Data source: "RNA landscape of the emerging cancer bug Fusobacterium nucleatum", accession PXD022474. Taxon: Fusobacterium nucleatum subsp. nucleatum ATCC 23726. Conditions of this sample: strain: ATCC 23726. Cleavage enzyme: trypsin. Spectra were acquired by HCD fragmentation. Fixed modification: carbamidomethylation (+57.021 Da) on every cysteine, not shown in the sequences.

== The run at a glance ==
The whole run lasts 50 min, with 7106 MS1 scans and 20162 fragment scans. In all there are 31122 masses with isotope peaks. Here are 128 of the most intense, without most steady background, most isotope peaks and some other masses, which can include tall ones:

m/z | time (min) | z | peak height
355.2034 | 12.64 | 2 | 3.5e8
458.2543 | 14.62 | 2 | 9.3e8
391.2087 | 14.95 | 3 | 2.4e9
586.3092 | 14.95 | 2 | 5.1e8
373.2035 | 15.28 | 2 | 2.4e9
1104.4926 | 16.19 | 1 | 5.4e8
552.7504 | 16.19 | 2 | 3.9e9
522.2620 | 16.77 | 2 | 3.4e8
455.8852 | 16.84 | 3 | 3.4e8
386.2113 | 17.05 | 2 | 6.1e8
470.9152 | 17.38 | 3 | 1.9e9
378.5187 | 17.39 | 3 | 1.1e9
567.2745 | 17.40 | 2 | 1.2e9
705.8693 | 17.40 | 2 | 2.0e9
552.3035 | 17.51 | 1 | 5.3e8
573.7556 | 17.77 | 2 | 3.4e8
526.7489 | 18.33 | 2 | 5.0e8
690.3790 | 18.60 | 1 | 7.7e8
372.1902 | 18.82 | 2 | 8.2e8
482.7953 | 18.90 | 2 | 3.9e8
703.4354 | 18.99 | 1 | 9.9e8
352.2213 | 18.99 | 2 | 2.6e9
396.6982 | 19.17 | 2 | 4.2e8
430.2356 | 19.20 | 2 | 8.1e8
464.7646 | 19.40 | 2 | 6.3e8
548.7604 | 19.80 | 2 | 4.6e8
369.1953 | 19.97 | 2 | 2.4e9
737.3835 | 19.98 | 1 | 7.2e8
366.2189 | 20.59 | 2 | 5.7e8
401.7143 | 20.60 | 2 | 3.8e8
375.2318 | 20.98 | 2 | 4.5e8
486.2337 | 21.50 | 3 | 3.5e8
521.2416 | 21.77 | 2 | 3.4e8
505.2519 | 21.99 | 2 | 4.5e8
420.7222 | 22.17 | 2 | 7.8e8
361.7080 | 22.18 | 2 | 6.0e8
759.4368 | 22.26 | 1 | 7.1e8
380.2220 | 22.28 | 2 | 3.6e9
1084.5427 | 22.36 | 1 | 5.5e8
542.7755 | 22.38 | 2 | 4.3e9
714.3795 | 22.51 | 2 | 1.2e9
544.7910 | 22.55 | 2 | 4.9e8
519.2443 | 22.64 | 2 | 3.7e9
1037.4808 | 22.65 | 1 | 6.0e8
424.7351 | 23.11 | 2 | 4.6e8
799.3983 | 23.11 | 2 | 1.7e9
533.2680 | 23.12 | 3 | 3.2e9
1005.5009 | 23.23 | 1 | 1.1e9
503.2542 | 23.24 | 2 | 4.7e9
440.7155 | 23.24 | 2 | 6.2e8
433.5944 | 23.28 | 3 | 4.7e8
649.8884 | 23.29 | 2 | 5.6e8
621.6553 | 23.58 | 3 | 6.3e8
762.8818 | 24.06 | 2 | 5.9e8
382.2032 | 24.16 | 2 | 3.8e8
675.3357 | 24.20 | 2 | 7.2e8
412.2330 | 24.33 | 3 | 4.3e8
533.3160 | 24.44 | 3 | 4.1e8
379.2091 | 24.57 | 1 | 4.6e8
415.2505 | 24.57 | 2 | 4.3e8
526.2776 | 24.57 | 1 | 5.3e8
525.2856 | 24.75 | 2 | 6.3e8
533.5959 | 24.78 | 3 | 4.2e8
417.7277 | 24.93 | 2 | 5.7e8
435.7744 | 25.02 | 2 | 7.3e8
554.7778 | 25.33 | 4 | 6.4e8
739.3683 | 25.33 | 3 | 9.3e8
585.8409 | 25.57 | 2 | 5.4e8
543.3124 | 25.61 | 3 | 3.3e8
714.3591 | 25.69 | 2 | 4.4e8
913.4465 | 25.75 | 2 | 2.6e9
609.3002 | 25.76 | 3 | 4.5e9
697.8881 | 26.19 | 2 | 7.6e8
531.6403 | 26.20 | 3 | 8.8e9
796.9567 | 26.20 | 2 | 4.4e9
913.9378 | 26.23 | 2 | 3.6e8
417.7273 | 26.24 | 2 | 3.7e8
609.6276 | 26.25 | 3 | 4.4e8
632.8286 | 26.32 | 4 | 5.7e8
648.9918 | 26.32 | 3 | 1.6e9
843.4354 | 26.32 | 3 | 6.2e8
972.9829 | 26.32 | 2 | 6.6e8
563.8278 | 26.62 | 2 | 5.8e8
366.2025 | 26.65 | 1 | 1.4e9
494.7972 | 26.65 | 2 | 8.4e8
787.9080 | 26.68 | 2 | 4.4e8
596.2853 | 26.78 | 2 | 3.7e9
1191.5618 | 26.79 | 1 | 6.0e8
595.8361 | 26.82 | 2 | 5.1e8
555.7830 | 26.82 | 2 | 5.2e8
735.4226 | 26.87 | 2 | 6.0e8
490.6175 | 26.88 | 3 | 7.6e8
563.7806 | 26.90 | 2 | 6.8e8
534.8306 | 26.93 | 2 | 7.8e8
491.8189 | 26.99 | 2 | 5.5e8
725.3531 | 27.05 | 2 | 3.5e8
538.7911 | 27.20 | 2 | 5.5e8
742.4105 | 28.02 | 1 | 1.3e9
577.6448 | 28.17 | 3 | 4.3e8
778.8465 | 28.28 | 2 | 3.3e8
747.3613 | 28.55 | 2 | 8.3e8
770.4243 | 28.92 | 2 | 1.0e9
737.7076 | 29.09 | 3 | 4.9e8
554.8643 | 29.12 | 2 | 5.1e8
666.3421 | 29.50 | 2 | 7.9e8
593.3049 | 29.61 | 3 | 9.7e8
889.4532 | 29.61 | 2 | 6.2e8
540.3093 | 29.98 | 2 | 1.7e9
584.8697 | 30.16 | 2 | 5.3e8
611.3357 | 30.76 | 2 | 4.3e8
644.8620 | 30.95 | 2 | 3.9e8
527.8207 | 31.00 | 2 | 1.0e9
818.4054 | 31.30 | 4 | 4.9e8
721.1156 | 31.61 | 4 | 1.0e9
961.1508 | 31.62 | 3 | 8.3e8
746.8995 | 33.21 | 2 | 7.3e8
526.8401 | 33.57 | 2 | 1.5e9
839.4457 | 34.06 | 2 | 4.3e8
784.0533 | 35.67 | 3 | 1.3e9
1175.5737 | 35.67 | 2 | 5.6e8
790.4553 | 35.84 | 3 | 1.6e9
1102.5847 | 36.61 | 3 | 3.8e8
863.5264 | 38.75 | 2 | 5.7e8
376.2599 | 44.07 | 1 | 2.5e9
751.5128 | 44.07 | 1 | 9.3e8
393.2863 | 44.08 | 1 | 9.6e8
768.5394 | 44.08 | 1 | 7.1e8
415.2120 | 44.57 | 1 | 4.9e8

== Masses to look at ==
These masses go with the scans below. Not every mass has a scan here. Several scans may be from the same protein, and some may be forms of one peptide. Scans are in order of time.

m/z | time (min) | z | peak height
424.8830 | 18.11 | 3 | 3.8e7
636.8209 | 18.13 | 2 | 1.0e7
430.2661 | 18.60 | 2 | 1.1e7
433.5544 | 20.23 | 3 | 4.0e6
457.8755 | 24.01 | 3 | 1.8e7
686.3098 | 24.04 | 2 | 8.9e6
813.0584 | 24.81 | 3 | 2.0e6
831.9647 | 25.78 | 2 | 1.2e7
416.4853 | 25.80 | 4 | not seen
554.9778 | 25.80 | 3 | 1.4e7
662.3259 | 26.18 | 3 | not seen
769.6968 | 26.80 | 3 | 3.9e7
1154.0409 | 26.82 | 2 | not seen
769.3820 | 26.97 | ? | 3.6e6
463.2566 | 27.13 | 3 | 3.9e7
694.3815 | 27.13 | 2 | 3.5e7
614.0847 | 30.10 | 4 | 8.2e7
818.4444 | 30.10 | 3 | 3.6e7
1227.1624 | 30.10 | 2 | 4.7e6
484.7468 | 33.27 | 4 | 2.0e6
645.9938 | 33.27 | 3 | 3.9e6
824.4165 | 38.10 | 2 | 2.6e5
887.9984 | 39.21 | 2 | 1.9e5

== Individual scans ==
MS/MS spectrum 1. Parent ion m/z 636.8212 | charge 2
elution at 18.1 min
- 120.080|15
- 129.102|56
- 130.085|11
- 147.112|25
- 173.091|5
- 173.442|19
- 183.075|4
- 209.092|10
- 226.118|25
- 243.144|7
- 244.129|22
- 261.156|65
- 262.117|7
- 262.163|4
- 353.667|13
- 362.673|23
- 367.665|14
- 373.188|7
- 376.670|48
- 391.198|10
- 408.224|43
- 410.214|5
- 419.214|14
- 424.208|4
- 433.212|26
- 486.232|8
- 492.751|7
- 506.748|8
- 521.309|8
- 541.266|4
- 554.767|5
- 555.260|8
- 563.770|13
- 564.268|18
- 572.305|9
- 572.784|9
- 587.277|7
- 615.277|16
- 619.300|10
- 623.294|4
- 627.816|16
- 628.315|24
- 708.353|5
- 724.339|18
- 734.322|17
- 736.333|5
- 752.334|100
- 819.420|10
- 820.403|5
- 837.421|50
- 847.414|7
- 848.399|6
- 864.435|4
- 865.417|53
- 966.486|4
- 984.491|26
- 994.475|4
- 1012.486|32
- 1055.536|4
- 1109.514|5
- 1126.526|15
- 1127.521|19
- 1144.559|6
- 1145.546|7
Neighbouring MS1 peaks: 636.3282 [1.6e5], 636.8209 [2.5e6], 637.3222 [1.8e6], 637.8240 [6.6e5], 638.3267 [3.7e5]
Best match: EAEREHIFNK
How sure: 99%
Peak assignments: 147.112 = y1 | 261.156 = y2 | 408.224 = y3 | 521.309 = y4 | 572.305 = y9++ | 486.232 = b4 | 615.277 = b5 | 752.334 = b6 | 376.670 = b6++ | 865.417 = b7 | 433.212 = b7++ | 1012.486 = b8 | 506.748 = b8++ | 1126.526 = b9 | 563.770 = b9++ | 129.102 = y1-H2O | 130.085 = y1-NH3 | 243.144 = y2-H2O | 244.129 = y2-NH3 | 391.198 = y3-NH3 | 1055.536 = y8-NH3 | 183.075 = b2-H2O | 734.322 = b6-H2O | 367.665 = b6-H2O++ | 847.414 = b7-H2O | 424.208 = b7-H2O++ | 994.475 = b8-H2O | 554.767 = b9-H2O++ | 555.260 = b9-NH3++ | 173.091 = a2 | 587.277 = a5 | 724.339 = a6 | 837.421 = a7 | 984.491 = a8 | 627.816 = prec-H2O++ | 262.117 = internal FN | 120.080 = immonium F | 628.315 = prec-H2O++ M+1 | 1127.521 = b9 M+1

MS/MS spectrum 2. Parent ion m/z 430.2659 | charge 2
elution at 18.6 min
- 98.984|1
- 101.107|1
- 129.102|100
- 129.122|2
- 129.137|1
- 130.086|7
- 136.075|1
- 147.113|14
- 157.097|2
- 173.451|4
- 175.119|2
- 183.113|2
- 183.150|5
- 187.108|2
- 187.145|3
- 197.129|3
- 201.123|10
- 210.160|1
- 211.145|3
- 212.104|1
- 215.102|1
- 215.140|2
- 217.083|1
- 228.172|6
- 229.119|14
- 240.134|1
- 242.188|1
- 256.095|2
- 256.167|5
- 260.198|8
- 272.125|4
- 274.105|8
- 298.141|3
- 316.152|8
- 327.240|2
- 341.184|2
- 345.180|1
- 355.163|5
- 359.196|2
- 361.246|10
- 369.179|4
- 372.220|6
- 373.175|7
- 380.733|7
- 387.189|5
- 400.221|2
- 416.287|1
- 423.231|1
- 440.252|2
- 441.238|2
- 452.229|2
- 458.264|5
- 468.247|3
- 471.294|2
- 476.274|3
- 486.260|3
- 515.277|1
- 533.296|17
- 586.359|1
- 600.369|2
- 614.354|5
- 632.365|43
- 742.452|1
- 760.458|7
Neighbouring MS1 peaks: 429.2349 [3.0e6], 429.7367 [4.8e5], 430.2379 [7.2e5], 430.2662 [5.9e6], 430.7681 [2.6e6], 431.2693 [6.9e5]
Best match: VKVGDTLK
How sure: 99%
Peak assignments: 147.113 = y1 | 260.198 = y2 | 361.246 = y3 | 476.274 = y4 | 533.296 = y5 | 632.365 = y6 | 760.458 = y7 | 380.733 = y7++ | 228.172 = b2 | 327.240 = b3 | 129.102 = y1-H2O | 130.086 = y1-NH3 | 242.188 = y2-H2O | 458.264 = y4-H2O | 614.354 = y6-H2O | 742.452 = y7-H2O | 372.220 = y7-NH3++ | 210.160 = b2-H2O | 211.145 = b2-NH3 | 256.095 = internal GDT-H2O | 272.125 = internal VGD | 274.105 = internal GDT | 373.175 = internal VGDT | 387.189 = internal GDTL | 400.221 = internal KVGD | 101.107 = immonium K

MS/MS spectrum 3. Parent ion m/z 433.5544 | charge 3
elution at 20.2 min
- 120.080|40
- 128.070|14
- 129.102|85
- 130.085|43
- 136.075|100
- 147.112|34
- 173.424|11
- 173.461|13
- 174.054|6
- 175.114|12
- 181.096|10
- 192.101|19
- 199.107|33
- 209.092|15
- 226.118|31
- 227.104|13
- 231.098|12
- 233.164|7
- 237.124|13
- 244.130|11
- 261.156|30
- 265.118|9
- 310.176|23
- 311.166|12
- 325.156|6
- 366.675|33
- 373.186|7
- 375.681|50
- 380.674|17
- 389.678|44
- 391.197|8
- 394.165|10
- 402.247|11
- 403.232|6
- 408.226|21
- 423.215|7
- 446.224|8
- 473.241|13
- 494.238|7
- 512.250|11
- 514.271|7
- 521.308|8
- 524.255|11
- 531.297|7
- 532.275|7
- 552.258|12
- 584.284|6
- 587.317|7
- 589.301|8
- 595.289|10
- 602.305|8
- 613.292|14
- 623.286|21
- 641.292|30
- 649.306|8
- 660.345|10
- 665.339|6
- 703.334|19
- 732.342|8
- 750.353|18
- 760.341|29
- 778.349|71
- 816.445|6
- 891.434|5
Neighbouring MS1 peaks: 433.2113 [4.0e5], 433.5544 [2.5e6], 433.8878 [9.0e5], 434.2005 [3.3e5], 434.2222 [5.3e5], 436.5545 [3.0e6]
Relative to scan 1, the neutral mass is about 26.01 Da heavier. Recurring here: scan 1's y1, y2, y3 and y4. Shifted by that mass, divided by the ion's charge: that scan's b4 to 512.250, b5 to 641.292, b6 to 778.349, b6++ to 389.678, b7 to 891.434.
Best match: [Delta:H(2)C(2)]-EAEREHIFNK
How sure: 85%
Runners-up: something else, probability 15%
Peak assignments: 147.112 = y1 | 261.156 = y2 | 408.226 = y3 | 521.308 = y4 | 227.104 = b2 | 512.250 = b4 | 641.292 = b5 | 778.349 = b6 | 389.678 = b6++ | 891.434 = b7 | 446.224 = b7++ | 129.102 = y1-H2O | 130.085 = y1-NH3 | 244.130 = y2-NH3 | 391.197 = y3-NH3 | 209.092 = b2-H2O | 494.238 = b4-H2O | 623.286 = b5-H2O | 760.341 = b6-H2O | 380.674 = b6-H2O++ | 128.070 = a1 | 199.107 = a2 | 613.292 = a5 | 750.353 = a6 | 120.080 = immonium F

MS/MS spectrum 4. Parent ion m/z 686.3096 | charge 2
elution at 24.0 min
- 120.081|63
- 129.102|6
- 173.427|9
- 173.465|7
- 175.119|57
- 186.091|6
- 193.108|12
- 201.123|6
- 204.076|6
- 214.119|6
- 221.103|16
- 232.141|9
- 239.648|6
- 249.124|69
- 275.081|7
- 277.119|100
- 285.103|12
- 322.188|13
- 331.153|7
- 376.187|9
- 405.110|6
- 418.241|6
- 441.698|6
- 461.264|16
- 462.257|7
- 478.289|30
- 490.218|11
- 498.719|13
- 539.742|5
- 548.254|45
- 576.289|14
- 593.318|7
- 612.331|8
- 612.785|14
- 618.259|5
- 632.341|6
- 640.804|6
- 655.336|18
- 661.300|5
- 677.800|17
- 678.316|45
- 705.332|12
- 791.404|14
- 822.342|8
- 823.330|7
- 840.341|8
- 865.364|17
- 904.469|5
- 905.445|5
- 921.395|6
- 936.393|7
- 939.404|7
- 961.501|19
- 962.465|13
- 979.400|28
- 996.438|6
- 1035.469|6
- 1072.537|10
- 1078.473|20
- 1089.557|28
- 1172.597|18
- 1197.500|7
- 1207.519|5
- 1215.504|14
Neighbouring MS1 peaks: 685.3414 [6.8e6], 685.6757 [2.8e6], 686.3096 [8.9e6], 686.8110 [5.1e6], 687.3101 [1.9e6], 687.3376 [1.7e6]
Best match: FEVNCEDFRR
How sure: 99%
Peak assignments: 175.119 = y1 | 478.289 = y3 | 593.318 = y4 | 441.698 = y6++ | 996.438 = y7 | 498.719 = y7++ | 548.254 = y8++ | 277.119 = b2 | 376.187 = b3 | 1197.500 = b9 | 461.264 = y3-NH3 | 576.289 = y4-NH3 | 705.332 = y5-NH3 | 865.364 = y6-NH3 | 979.400 = y7-NH3 | 1078.473 = y8-NH3 | 539.742 = y8-NH3++ | 1207.519 = y9-NH3 | 249.124 = a2 | 677.800 = prec-NH3++ | 214.119 = internal VN | 275.081 = internal NC | 405.110 = internal CED | 120.081 = immonium F

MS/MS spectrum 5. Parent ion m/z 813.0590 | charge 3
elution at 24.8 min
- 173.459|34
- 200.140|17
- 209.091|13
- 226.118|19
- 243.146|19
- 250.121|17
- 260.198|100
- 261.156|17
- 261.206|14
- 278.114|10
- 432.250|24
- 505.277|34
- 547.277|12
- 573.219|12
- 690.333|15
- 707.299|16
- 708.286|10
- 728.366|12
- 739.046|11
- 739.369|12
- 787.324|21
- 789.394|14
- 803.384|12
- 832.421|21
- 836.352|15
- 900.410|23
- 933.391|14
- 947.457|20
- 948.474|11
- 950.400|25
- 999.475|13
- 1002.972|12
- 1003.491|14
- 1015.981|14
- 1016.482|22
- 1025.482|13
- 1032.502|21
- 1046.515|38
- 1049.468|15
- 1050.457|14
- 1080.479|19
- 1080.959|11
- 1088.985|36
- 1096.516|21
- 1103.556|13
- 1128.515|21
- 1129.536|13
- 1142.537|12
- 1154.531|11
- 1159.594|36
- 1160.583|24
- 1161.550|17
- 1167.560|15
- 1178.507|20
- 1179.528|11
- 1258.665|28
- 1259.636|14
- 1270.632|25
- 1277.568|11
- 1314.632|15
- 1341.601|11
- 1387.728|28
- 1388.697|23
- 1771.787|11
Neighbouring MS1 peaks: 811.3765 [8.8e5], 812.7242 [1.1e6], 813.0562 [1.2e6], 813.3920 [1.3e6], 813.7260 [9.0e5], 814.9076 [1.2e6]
Best match: KNYGEDENVEVIVDREN[Deamidated]GDIK selected as M+1
How sure: 80%
Runners-up: something else, probability 20%
Peak assignments: 260.198 = y2 | 432.250 = y4 | 547.277 = y5 | 832.421 = y7 | 947.457 = y8 | 1046.515 = y9 | 1159.594 = y10 | 1258.665 = y11 | 1387.728 = y12 | 1015.981 = y18++ | 1154.531 = y20++ | 243.146 = b2 | 707.299 = b6 | 836.352 = b7 | 950.400 = b8 | 1049.468 = b9 | 1178.507 = b10 | 1277.568 = b11 | 1002.972 = b17++ | 1088.985 = b19++ | 226.118 = b2-NH3 | 1080.479 = b19-NH3++ | 250.121 = internal NY-CO | 278.114 = internal NY | 1016.482 = y18++ M+1

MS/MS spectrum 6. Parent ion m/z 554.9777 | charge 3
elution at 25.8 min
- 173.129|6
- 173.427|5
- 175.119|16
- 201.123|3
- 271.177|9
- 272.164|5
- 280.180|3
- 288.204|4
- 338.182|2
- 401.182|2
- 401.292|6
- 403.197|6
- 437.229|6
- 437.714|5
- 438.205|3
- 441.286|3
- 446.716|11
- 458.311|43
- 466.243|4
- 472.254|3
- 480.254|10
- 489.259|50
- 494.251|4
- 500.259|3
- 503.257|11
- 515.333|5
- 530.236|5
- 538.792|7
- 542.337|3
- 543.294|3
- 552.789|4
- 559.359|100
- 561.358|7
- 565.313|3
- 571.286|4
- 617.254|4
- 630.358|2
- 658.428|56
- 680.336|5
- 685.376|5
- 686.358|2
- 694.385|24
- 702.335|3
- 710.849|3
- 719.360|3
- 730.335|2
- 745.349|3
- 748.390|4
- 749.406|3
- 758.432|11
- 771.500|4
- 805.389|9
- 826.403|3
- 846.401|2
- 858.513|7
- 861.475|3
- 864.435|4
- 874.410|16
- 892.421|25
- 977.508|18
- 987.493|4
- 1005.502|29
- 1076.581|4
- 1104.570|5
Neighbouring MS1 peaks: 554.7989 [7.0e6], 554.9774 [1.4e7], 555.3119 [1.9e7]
Best match: FKEREDSIVTGIIR
How sure: 99%
Peak assignments: 175.119 = y1 | 288.204 = y2 | 401.292 = y3 | 458.311 = y4 | 559.359 = y5 | 280.180 = y5++ | 658.428 = y6 | 694.385 = y12++ | 758.432 = y13++ | 805.389 = b6 | 403.197 = b6++ | 892.421 = b7 | 446.716 = b7++ | 1005.502 = b8 | 503.257 = b8++ | 1104.570 = b9 | 552.789 = b9++ | 271.177 = y2-NH3 | 441.286 = y4-NH3 | 542.337 = y5-NH3 | 685.376 = y12-H2O++ | 874.410 = b7-H2O | 437.714 = b7-H2O++ | 438.205 = b7-NH3++ | 987.493 = b8-H2O | 494.251 = b8-H2O++ | 977.508 = a8 | 1076.581 = a9 | 173.129 = internal SI-CO | 201.123 = internal SI | 272.164 = internal TGI | 401.182 = internal RED | 543.294 = internal KERE

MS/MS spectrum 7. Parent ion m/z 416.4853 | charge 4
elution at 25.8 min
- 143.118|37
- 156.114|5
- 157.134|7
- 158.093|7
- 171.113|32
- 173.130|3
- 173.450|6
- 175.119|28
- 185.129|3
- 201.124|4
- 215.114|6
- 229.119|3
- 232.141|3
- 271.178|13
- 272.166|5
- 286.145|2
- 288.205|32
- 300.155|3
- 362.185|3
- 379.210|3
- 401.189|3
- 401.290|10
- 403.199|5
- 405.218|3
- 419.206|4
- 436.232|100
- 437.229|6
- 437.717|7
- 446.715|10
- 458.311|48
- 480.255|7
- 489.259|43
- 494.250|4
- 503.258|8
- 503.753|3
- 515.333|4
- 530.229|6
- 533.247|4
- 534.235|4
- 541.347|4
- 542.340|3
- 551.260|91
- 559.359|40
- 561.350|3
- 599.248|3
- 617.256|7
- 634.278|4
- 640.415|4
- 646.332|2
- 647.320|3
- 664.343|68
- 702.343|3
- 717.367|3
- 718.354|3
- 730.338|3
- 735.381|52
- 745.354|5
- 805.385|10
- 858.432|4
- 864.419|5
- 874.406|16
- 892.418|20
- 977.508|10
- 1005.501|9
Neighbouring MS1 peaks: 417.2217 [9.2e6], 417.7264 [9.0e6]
The same neutral mass as scan 6, in a different charge state and at about the same time. Recurring here: scan 6's b7++, b8, b8++, y1, y2, y3, y4 and y5.
Best match: FKEREDSIVTGIIR
How sure: 99%
Peak assignments: 175.119 = y1 | 288.205 = y2 | 401.290 = y3 | 458.311 = y4 | 559.359 = y5 | 405.218 = b3 | 805.385 = b6 | 403.199 = b6++ | 892.418 = b7 | 446.715 = b7++ | 1005.501 = b8 | 503.258 = b8++ | 158.093 = y1-NH3 | 271.178 = y2-NH3 | 541.347 = y5-H2O | 542.340 = y5-NH3 | 640.415 = y6-H2O | 874.406 = b7-H2O | 437.717 = b7-H2O++ | 494.250 = b8-H2O++ | 977.508 = a8

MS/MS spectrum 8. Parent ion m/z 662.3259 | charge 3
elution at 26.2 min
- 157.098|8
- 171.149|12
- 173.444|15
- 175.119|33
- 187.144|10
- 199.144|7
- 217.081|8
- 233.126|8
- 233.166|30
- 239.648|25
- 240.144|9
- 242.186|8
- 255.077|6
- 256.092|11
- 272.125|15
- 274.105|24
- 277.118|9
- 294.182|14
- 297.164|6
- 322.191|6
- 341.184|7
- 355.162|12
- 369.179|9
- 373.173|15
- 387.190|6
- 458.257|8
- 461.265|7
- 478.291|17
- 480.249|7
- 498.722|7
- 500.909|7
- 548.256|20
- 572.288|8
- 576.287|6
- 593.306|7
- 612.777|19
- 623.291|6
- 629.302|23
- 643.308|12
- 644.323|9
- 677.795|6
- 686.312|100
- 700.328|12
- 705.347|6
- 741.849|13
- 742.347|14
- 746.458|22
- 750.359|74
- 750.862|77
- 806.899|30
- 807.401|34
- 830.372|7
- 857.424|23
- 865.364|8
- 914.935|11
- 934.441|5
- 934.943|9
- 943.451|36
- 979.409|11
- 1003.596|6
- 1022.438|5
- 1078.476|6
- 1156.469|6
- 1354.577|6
Against scan 4, this peptide measures about 613.35 Da heavier. Recurring here: scan 4's y1, y3, y7++ and y8++.
Best match: VGDTLKFEVNCEDFRR
How sure: 99%
Peak assignments: 175.119 = y1 | 478.291 = y3 | 239.648 = y3++ | 297.164 = y4++ | 498.722 = y7++ | 548.256 = y8++ | 612.777 = y9++ | 686.312 = y10++ | 750.359 = y11++ | 806.899 = y12++ | 857.424 = y13++ | 914.935 = y14++ | 943.451 = y15++ | 629.302 = y15+++ | 157.098 = b2 | 272.125 = b3 | 373.173 = b4 | 461.265 = y3-NH3 | 576.287 = y4-NH3 | 865.364 = y6-NH3 | 979.409 = y7-NH3 | 1078.476 = y8-NH3 | 677.795 = y10-NH3++ | 741.849 = y11-NH3++ | 934.441 = y15-H2O++ | 934.943 = y15-NH3++ | 355.162 = b4-H2O | 217.081 = internal DT | 242.186 = internal LK | 256.092 = internal GDT-H2O | 274.105 = internal GDT | 277.118 = internal FE | 387.190 = internal GDTL | 742.347 = y11-NH3++ M+1 | 750.862 = y11++ M+1 | 807.401 = y12++ M+1

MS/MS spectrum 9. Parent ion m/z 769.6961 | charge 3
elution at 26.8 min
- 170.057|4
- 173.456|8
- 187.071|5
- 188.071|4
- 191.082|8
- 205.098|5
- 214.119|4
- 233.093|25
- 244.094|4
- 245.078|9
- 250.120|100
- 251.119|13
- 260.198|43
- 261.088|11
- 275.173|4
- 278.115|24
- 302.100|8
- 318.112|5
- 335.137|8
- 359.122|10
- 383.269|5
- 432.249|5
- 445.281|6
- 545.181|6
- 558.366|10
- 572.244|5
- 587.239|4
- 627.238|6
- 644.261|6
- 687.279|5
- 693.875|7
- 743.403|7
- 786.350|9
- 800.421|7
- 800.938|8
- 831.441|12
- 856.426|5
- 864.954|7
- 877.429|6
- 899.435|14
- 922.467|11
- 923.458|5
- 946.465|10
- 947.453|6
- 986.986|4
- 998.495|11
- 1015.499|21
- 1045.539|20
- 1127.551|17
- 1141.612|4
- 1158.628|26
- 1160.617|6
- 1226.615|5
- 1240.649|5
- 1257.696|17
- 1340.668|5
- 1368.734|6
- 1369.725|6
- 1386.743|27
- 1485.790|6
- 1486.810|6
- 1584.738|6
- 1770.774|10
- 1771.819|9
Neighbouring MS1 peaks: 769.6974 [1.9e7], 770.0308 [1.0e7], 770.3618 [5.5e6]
Best match: NYGEDENVEVIVDRENGDIK
How sure: 99%
Peak assignments: 260.198 = y2 | 432.249 = y4 | 831.441 = y7 | 946.465 = y8 | 1045.539 = y9 | 1158.628 = y10 | 1257.696 = y11 | 1386.743 = y12 | 693.875 = y12++ | 1485.790 = y13 | 743.403 = y13++ | 800.421 = y14++ | 864.954 = y15++ | 922.467 = y16++ | 986.986 = y17++ | 1015.499 = y18++ | 278.115 = b2 | 335.137 = b3 | 1141.612 = y10-NH3 | 1240.649 = y11-NH3 | 1368.734 = y12-H2O | 1369.725 = y12-NH3 | 856.426 = y15-NH3++ | 261.088 = b2-NH3 | 318.112 = b3-NH3 | 250.120 = a2 | 187.071 = internal GE | 214.119 = internal NV | 244.094 = internal EN | 245.078 = internal ED | 302.100 = internal GED | 359.122 = internal DEN

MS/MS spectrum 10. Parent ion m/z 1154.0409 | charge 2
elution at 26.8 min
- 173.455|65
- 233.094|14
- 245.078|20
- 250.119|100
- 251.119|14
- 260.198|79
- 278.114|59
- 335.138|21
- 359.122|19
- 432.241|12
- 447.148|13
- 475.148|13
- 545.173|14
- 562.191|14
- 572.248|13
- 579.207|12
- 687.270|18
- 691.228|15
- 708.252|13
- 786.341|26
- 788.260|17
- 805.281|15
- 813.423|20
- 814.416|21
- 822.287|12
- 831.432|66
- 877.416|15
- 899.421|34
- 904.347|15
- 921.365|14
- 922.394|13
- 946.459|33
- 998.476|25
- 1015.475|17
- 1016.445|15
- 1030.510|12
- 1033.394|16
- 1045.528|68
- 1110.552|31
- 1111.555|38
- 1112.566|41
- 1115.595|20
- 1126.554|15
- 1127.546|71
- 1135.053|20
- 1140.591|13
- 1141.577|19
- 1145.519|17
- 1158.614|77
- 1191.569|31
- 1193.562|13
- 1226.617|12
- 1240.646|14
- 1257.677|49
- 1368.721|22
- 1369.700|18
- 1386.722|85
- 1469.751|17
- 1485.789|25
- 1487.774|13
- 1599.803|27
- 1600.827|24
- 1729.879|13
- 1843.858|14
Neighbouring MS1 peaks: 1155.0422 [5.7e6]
The same neutral mass as scan 9, at another charge and at about the same time. The peaks in common include scan 9's y4, y7, y8, y9, y10, y11, y12 and y13.
Best match: NYGEDENVEVIVDRENGDIK
How sure: 99%
Peak assignments: 260.198 = y2 | 432.241 = y4 | 831.432 = y7 | 946.459 = y8 | 1045.528 = y9 | 1158.614 = y10 | 1257.677 = y11 | 1386.722 = y12 | 1485.789 = y13 | 1015.475 = y18++ | 278.114 = b2 | 335.138 = b3 | 579.207 = b5 | 708.252 = b6 | 822.287 = b7 | 921.365 = b8 | 813.423 = y7-H2O | 814.416 = y7-NH3 | 1140.591 = y10-H2O | 1141.577 = y10-NH3 | 1240.646 = y11-NH3 | 1368.721 = y12-H2O | 1369.700 = y12-NH3 | 447.148 = b4-NH3 | 691.228 = b6-NH3 | 904.347 = b8-NH3 | 250.119 = a2 | 1145.519 = prec-NH3++ | 245.078 = internal ED | 359.122 = internal DEN

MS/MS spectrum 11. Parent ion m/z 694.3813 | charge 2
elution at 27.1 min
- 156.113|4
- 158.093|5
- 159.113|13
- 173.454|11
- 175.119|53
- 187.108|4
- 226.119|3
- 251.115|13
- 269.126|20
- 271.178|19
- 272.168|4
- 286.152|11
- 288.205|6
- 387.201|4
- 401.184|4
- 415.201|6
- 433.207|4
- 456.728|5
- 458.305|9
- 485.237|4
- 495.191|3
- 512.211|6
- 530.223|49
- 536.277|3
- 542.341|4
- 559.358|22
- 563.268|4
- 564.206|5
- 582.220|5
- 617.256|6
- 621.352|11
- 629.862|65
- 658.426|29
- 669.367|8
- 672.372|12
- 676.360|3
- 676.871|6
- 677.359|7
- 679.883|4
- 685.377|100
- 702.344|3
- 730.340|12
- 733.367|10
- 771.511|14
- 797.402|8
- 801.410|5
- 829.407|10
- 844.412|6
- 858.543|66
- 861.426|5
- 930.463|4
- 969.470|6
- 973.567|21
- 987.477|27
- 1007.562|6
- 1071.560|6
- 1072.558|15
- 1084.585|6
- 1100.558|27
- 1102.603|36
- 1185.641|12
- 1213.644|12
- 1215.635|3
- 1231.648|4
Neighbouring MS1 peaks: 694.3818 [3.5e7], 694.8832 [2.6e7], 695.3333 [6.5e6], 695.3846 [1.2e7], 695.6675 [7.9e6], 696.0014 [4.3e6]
Relative to scan 6, the neutral mass is about 275.16 Da lighter. The peaks in common include that scan's y1, y2, y4, y5 and y6. Moved by the same mass: that scan's b6 to 530.223 (b4 here), b7 to 617.256 (b5 here), b8 to 730.340 (b6 here), b9 to 829.407 (b7 here).
Best match: EREDSIVTGIIR
How sure: 99%
Peak assignments: 175.119 = y1 | 288.205 = y2 | 458.305 = y4 | 559.358 = y5 | 658.426 = y6 | 771.511 = y7 | 858.543 = y8 | 973.567 = y9 | 1102.603 = y10 | 629.862 = y11++ | 286.152 = b2 | 530.223 = b4 | 617.256 = b5 | 730.340 = b6 | 829.407 = b7 | 930.463 = b8 | 987.477 = b9 | 1100.558 = b10 | 1213.644 = b11 | 158.093 = y1-NH3 | 271.178 = y2-NH3 | 621.352 = y11-NH3++ | 269.126 = b2-NH3 | 512.211 = b4-H2O | 456.728 = b8-H2O++ | 969.470 = b9-H2O | 485.237 = b9-H2O++ | 387.201 = a3 | 702.344 = a6 | 801.410 = a7 | 685.377 = prec-H2O++

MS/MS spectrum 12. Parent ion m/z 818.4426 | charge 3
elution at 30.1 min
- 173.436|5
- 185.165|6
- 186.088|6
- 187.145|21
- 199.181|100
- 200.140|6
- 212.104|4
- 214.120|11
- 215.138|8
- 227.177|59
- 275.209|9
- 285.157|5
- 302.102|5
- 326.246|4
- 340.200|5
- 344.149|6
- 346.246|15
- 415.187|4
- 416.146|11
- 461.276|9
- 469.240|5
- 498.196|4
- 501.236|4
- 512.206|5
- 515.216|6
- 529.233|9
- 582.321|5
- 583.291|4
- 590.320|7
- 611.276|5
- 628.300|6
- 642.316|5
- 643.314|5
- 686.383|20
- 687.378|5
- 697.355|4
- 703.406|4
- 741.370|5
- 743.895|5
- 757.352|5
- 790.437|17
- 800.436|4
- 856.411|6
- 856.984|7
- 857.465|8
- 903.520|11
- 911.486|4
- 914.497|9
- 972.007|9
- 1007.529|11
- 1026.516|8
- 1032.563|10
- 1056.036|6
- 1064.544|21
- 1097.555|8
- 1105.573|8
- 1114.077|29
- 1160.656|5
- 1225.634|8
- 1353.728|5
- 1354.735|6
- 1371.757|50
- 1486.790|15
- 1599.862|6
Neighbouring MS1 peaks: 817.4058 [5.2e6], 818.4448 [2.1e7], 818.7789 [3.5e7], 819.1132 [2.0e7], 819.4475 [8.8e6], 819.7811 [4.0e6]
Best match: IIVNADDLLDPNKEISLEDAKK
How sure: 99%
Peak assignments: 275.209 = y2 | 346.246 = y3 | 461.276 = y4 | 590.320 = y5 | 703.406 = y6 | 790.437 = y7 | 903.520 = y8 | 1032.563 = y9 | 1160.656 = y10 | 1371.757 = y12 | 686.383 = y12++ | 1486.790 = y13 | 743.895 = y13++ | 1599.862 = y14 | 800.436 = y14++ | 856.984 = y15++ | 914.497 = y16++ | 972.007 = y17++ | 1007.529 = y18++ | 1064.544 = y19++ | 1114.077 = y20++ | 227.177 = b2 | 326.246 = b3 | 741.370 = b7 | 1353.728 = y12-H2O | 1354.735 = y12-NH3 | 1056.036 = y19-NH3++ | 1105.573 = y20-NH3++ | 199.181 = a2 | 186.088 = internal NA | 200.140 = internal AK | 212.104 = internal PN | 214.120 = internal VN | 285.157 = internal VNA | 302.102 = internal ADD | 340.200 = internal PNK | 344.149 = internal DDL | 415.187 = internal ADDL | 416.146 = internal NADD | 469.240 = internal PNKE

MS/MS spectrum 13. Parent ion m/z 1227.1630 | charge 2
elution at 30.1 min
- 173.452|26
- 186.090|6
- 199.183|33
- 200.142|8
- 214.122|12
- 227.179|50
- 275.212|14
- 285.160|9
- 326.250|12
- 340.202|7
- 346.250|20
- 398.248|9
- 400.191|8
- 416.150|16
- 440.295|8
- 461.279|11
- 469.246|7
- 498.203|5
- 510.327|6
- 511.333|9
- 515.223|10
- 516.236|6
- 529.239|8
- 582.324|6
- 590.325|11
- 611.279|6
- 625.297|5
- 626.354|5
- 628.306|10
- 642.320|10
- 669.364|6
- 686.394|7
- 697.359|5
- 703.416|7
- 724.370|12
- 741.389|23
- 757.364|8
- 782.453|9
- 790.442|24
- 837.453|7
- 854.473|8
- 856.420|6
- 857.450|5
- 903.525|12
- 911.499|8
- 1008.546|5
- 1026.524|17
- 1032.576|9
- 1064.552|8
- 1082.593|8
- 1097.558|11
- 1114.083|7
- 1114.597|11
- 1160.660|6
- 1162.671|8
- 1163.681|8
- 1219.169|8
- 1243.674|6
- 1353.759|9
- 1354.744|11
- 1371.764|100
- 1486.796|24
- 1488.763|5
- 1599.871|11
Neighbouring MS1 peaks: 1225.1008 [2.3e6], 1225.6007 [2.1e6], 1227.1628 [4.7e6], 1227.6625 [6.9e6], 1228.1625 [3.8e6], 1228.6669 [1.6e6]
The same neutral mass as scan 12, at another charge and at about the same time. Shared peaks include that scan's y9, y10, y12, y12++, y13, y14, y19++ and y20++.
Best match: IIVNADDLLDPNKEISLEDAKK
How sure: 99%
Peak assignments: 275.212 = y2 | 346.250 = y3 | 461.279 = y4 | 590.325 = y5 | 703.416 = y6 | 790.442 = y7 | 903.525 = y8 | 1032.576 = y9 | 1160.660 = y10 | 1371.764 = y12 | 686.394 = y12++ | 1486.796 = y13 | 1599.871 = y14 | 1064.552 = y19++ | 1114.083 = y20++ | 227.179 = b2 | 326.250 = b3 | 440.295 = b4 | 511.333 = b5 | 626.354 = b6 | 741.389 = b7 | 854.473 = b8 | 1082.593 = b10 | 1353.759 = y12-H2O | 1354.744 = y12-NH3 | 724.370 = b7-NH3 | 837.453 = b8-NH3 | 199.183 = a2 | 186.090 = internal NA | 200.142 = internal AK | 214.122 = internal VN | 285.160 = internal VNA | 340.202 = internal PNK | 398.248 = internal IVNA | 400.191 = internal VNAD | 416.150 = internal NADD | 469.246 = internal PNKE | 669.364 = internal PNKEIS

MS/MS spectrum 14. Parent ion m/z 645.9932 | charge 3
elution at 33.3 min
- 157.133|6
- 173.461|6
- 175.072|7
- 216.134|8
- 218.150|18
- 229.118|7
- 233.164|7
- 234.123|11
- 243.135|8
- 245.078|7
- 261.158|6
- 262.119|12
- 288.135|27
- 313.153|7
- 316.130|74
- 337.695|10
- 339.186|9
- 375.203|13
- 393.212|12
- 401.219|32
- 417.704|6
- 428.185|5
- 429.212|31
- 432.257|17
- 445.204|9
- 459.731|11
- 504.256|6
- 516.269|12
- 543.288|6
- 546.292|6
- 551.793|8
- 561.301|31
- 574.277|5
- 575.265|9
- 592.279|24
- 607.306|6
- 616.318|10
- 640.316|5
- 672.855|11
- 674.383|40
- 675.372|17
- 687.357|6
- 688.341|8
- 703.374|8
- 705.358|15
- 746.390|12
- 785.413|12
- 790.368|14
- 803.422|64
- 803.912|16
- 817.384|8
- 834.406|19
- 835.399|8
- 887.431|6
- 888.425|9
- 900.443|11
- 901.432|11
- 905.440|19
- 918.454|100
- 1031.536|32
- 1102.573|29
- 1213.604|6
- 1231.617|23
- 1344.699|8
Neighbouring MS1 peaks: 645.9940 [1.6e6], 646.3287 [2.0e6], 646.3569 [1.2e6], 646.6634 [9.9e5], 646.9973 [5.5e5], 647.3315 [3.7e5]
Best match: DSKNFLEALDELEREK
How sure: 99%
Peak assignments: 432.257 = y3 | 561.301 = y4 | 674.383 = y5 | 337.695 = y5++ | 803.422 = y6 | 918.454 = y7 | 459.731 = y7++ | 1031.536 = y8 | 516.269 = y8++ | 1102.573 = y9 | 551.793 = y9++ | 1231.617 = y10 | 616.318 = y10++ | 1344.699 = y11 | 672.855 = y11++ | 746.390 = y12++ | 445.204 = b4 | 592.279 = b5 | 705.358 = b6 | 834.406 = b7 | 417.704 = b7++ | 905.440 = b8 | 688.341 = b12++ | 543.288 = y4-H2O | 785.413 = y6-H2O | 393.212 = y6-H2O++ | 900.443 = y7-H2O | 901.432 = y7-NH3 | 1213.604 = y10-H2O | 607.306 = y10-H2O++ | 313.153 = b3-H2O | 887.431 = b8-H2O | 175.072 = a2 | 640.316 = prec-NH3+++ | 216.134 = internal SK | 229.118 = internal LD | 233.164 = internal FL-CO | 234.123 = internal NF-CO | 243.135 = internal LE | 245.078 = internal DE | 261.158 = internal FL | 262.119 = internal NF | 375.203 = internal NFL

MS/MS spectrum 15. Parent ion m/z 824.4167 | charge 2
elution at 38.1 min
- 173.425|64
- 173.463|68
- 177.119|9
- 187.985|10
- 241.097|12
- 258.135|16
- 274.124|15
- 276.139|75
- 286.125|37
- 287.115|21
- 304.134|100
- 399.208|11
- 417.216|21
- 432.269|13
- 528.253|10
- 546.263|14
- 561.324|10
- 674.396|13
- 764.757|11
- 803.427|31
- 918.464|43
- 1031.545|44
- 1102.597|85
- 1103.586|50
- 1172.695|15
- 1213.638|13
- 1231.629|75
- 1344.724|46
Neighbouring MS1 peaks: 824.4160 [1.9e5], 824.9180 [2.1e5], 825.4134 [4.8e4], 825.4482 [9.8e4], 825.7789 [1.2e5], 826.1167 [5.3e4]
Against scan 14, the neutral mass is about 288.14 Da lighter. Recurring here: that scan's y5, y6, y7, y8, y9, y10 and y11. Shifted by that mass: scan 14's b5 to 304.134 (b2 here), b6 to 417.216 (b3 here), b7 to 546.263 (b4 here).
Best match: [Acetyl]-NFLEALDELEREK
How sure: 75%
Runners-up: something else, probability 25%
Peak assignments: 432.269 = y3 | 674.396 = y5 | 803.427 = y6 | 918.464 = y7 | 1031.545 = y8 | 1102.597 = y9 | 1231.629 = y10 | 1344.724 = y11 | 304.134 = b2 | 417.216 = b3 | 546.263 = b4 | 1213.638 = y10-H2O | 286.125 = b2-H2O | 399.208 = b3-H2O | 528.253 = b4-H2O | 276.139 = a2

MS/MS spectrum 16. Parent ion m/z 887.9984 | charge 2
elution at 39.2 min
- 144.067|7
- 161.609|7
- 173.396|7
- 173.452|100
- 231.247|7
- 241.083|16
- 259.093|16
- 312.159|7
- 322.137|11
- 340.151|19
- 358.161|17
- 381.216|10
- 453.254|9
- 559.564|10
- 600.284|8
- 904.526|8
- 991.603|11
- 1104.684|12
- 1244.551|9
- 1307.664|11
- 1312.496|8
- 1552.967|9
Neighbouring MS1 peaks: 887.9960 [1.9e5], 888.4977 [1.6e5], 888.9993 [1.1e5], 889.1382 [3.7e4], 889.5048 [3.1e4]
Best match: [Acetyl]-ESVLEAIELALLAAYK
How sure: 40%
Runners-up: something else, probability 60%
Peak assignments: 381.216 = y3 | 1104.684 = y10 | 259.093 = b2 | 358.161 = b3 | 600.284 = b5 | 241.083 = b2-H2O | 340.151 = b3-H2O | 144.067 = a1

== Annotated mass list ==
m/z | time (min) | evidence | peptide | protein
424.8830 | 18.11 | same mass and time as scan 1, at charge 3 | EAEREHIFNK | nusA
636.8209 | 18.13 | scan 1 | EAEREHIFNK | nusA
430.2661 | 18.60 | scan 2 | VKVGDTLK | nusA
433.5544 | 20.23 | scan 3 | [Delta:H(2)C(2)]-EAEREHIFNK | nusA
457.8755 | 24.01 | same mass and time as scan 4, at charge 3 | FEVNCEDFRR | nusA
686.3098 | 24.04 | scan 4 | FEVNCEDFRR | nusA
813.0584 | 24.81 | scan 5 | KNYGEDENVEVIVDREN[Deamidated]GDIK selected as M+1 (uncertain) | nusA, if the peptide is right
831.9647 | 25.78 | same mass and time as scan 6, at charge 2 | FKEREDSIVTGIIR | nusA
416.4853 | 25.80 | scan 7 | FKEREDSIVTGIIR | nusA
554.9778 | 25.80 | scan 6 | FKEREDSIVTGIIR | nusA
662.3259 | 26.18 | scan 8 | VGDTLKFEVNCEDFRR | nusA
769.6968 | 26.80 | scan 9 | NYGEDENVEVIVDRENGDIK | nusA
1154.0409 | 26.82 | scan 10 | NYGEDENVEVIVDRENGDIK | nusA
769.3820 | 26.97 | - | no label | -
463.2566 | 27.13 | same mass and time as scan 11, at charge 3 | EREDSIVTGIIR | nusA
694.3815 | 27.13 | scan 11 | EREDSIVTGIIR | nusA
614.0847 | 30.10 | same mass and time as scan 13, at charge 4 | IIVNADDLLDPNKEISLEDAKK | nusA
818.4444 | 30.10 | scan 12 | IIVNADDLLDPNKEISLEDAKK | nusA
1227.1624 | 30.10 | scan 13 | IIVNADDLLDPNKEISLEDAKK | nusA
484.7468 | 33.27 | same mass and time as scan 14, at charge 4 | DSKNFLEALDELEREK | nusA
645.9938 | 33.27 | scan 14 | DSKNFLEALDELEREK | nusA
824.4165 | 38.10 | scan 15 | [Acetyl]-NFLEALDELEREK (uncertain) | nusA, if the peptide is right
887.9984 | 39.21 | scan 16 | [Acetyl]-ESVLEAIELALLAAYK (only a guess) | nusA, if the peptide is right

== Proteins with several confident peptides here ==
- Scans 1, 2, 3, 4, 6, 7, 8, 9, 10, 11, 12, 13 and 14: 9 peptides of Transcription termination/antitermination protein NusA (nusA, D5RDJ3). These scans cover residues 5-20, 42-61, 67-88, 93-110 and 126-149 of its 357 residues. Scans 5, 15 and 16 may belong here too.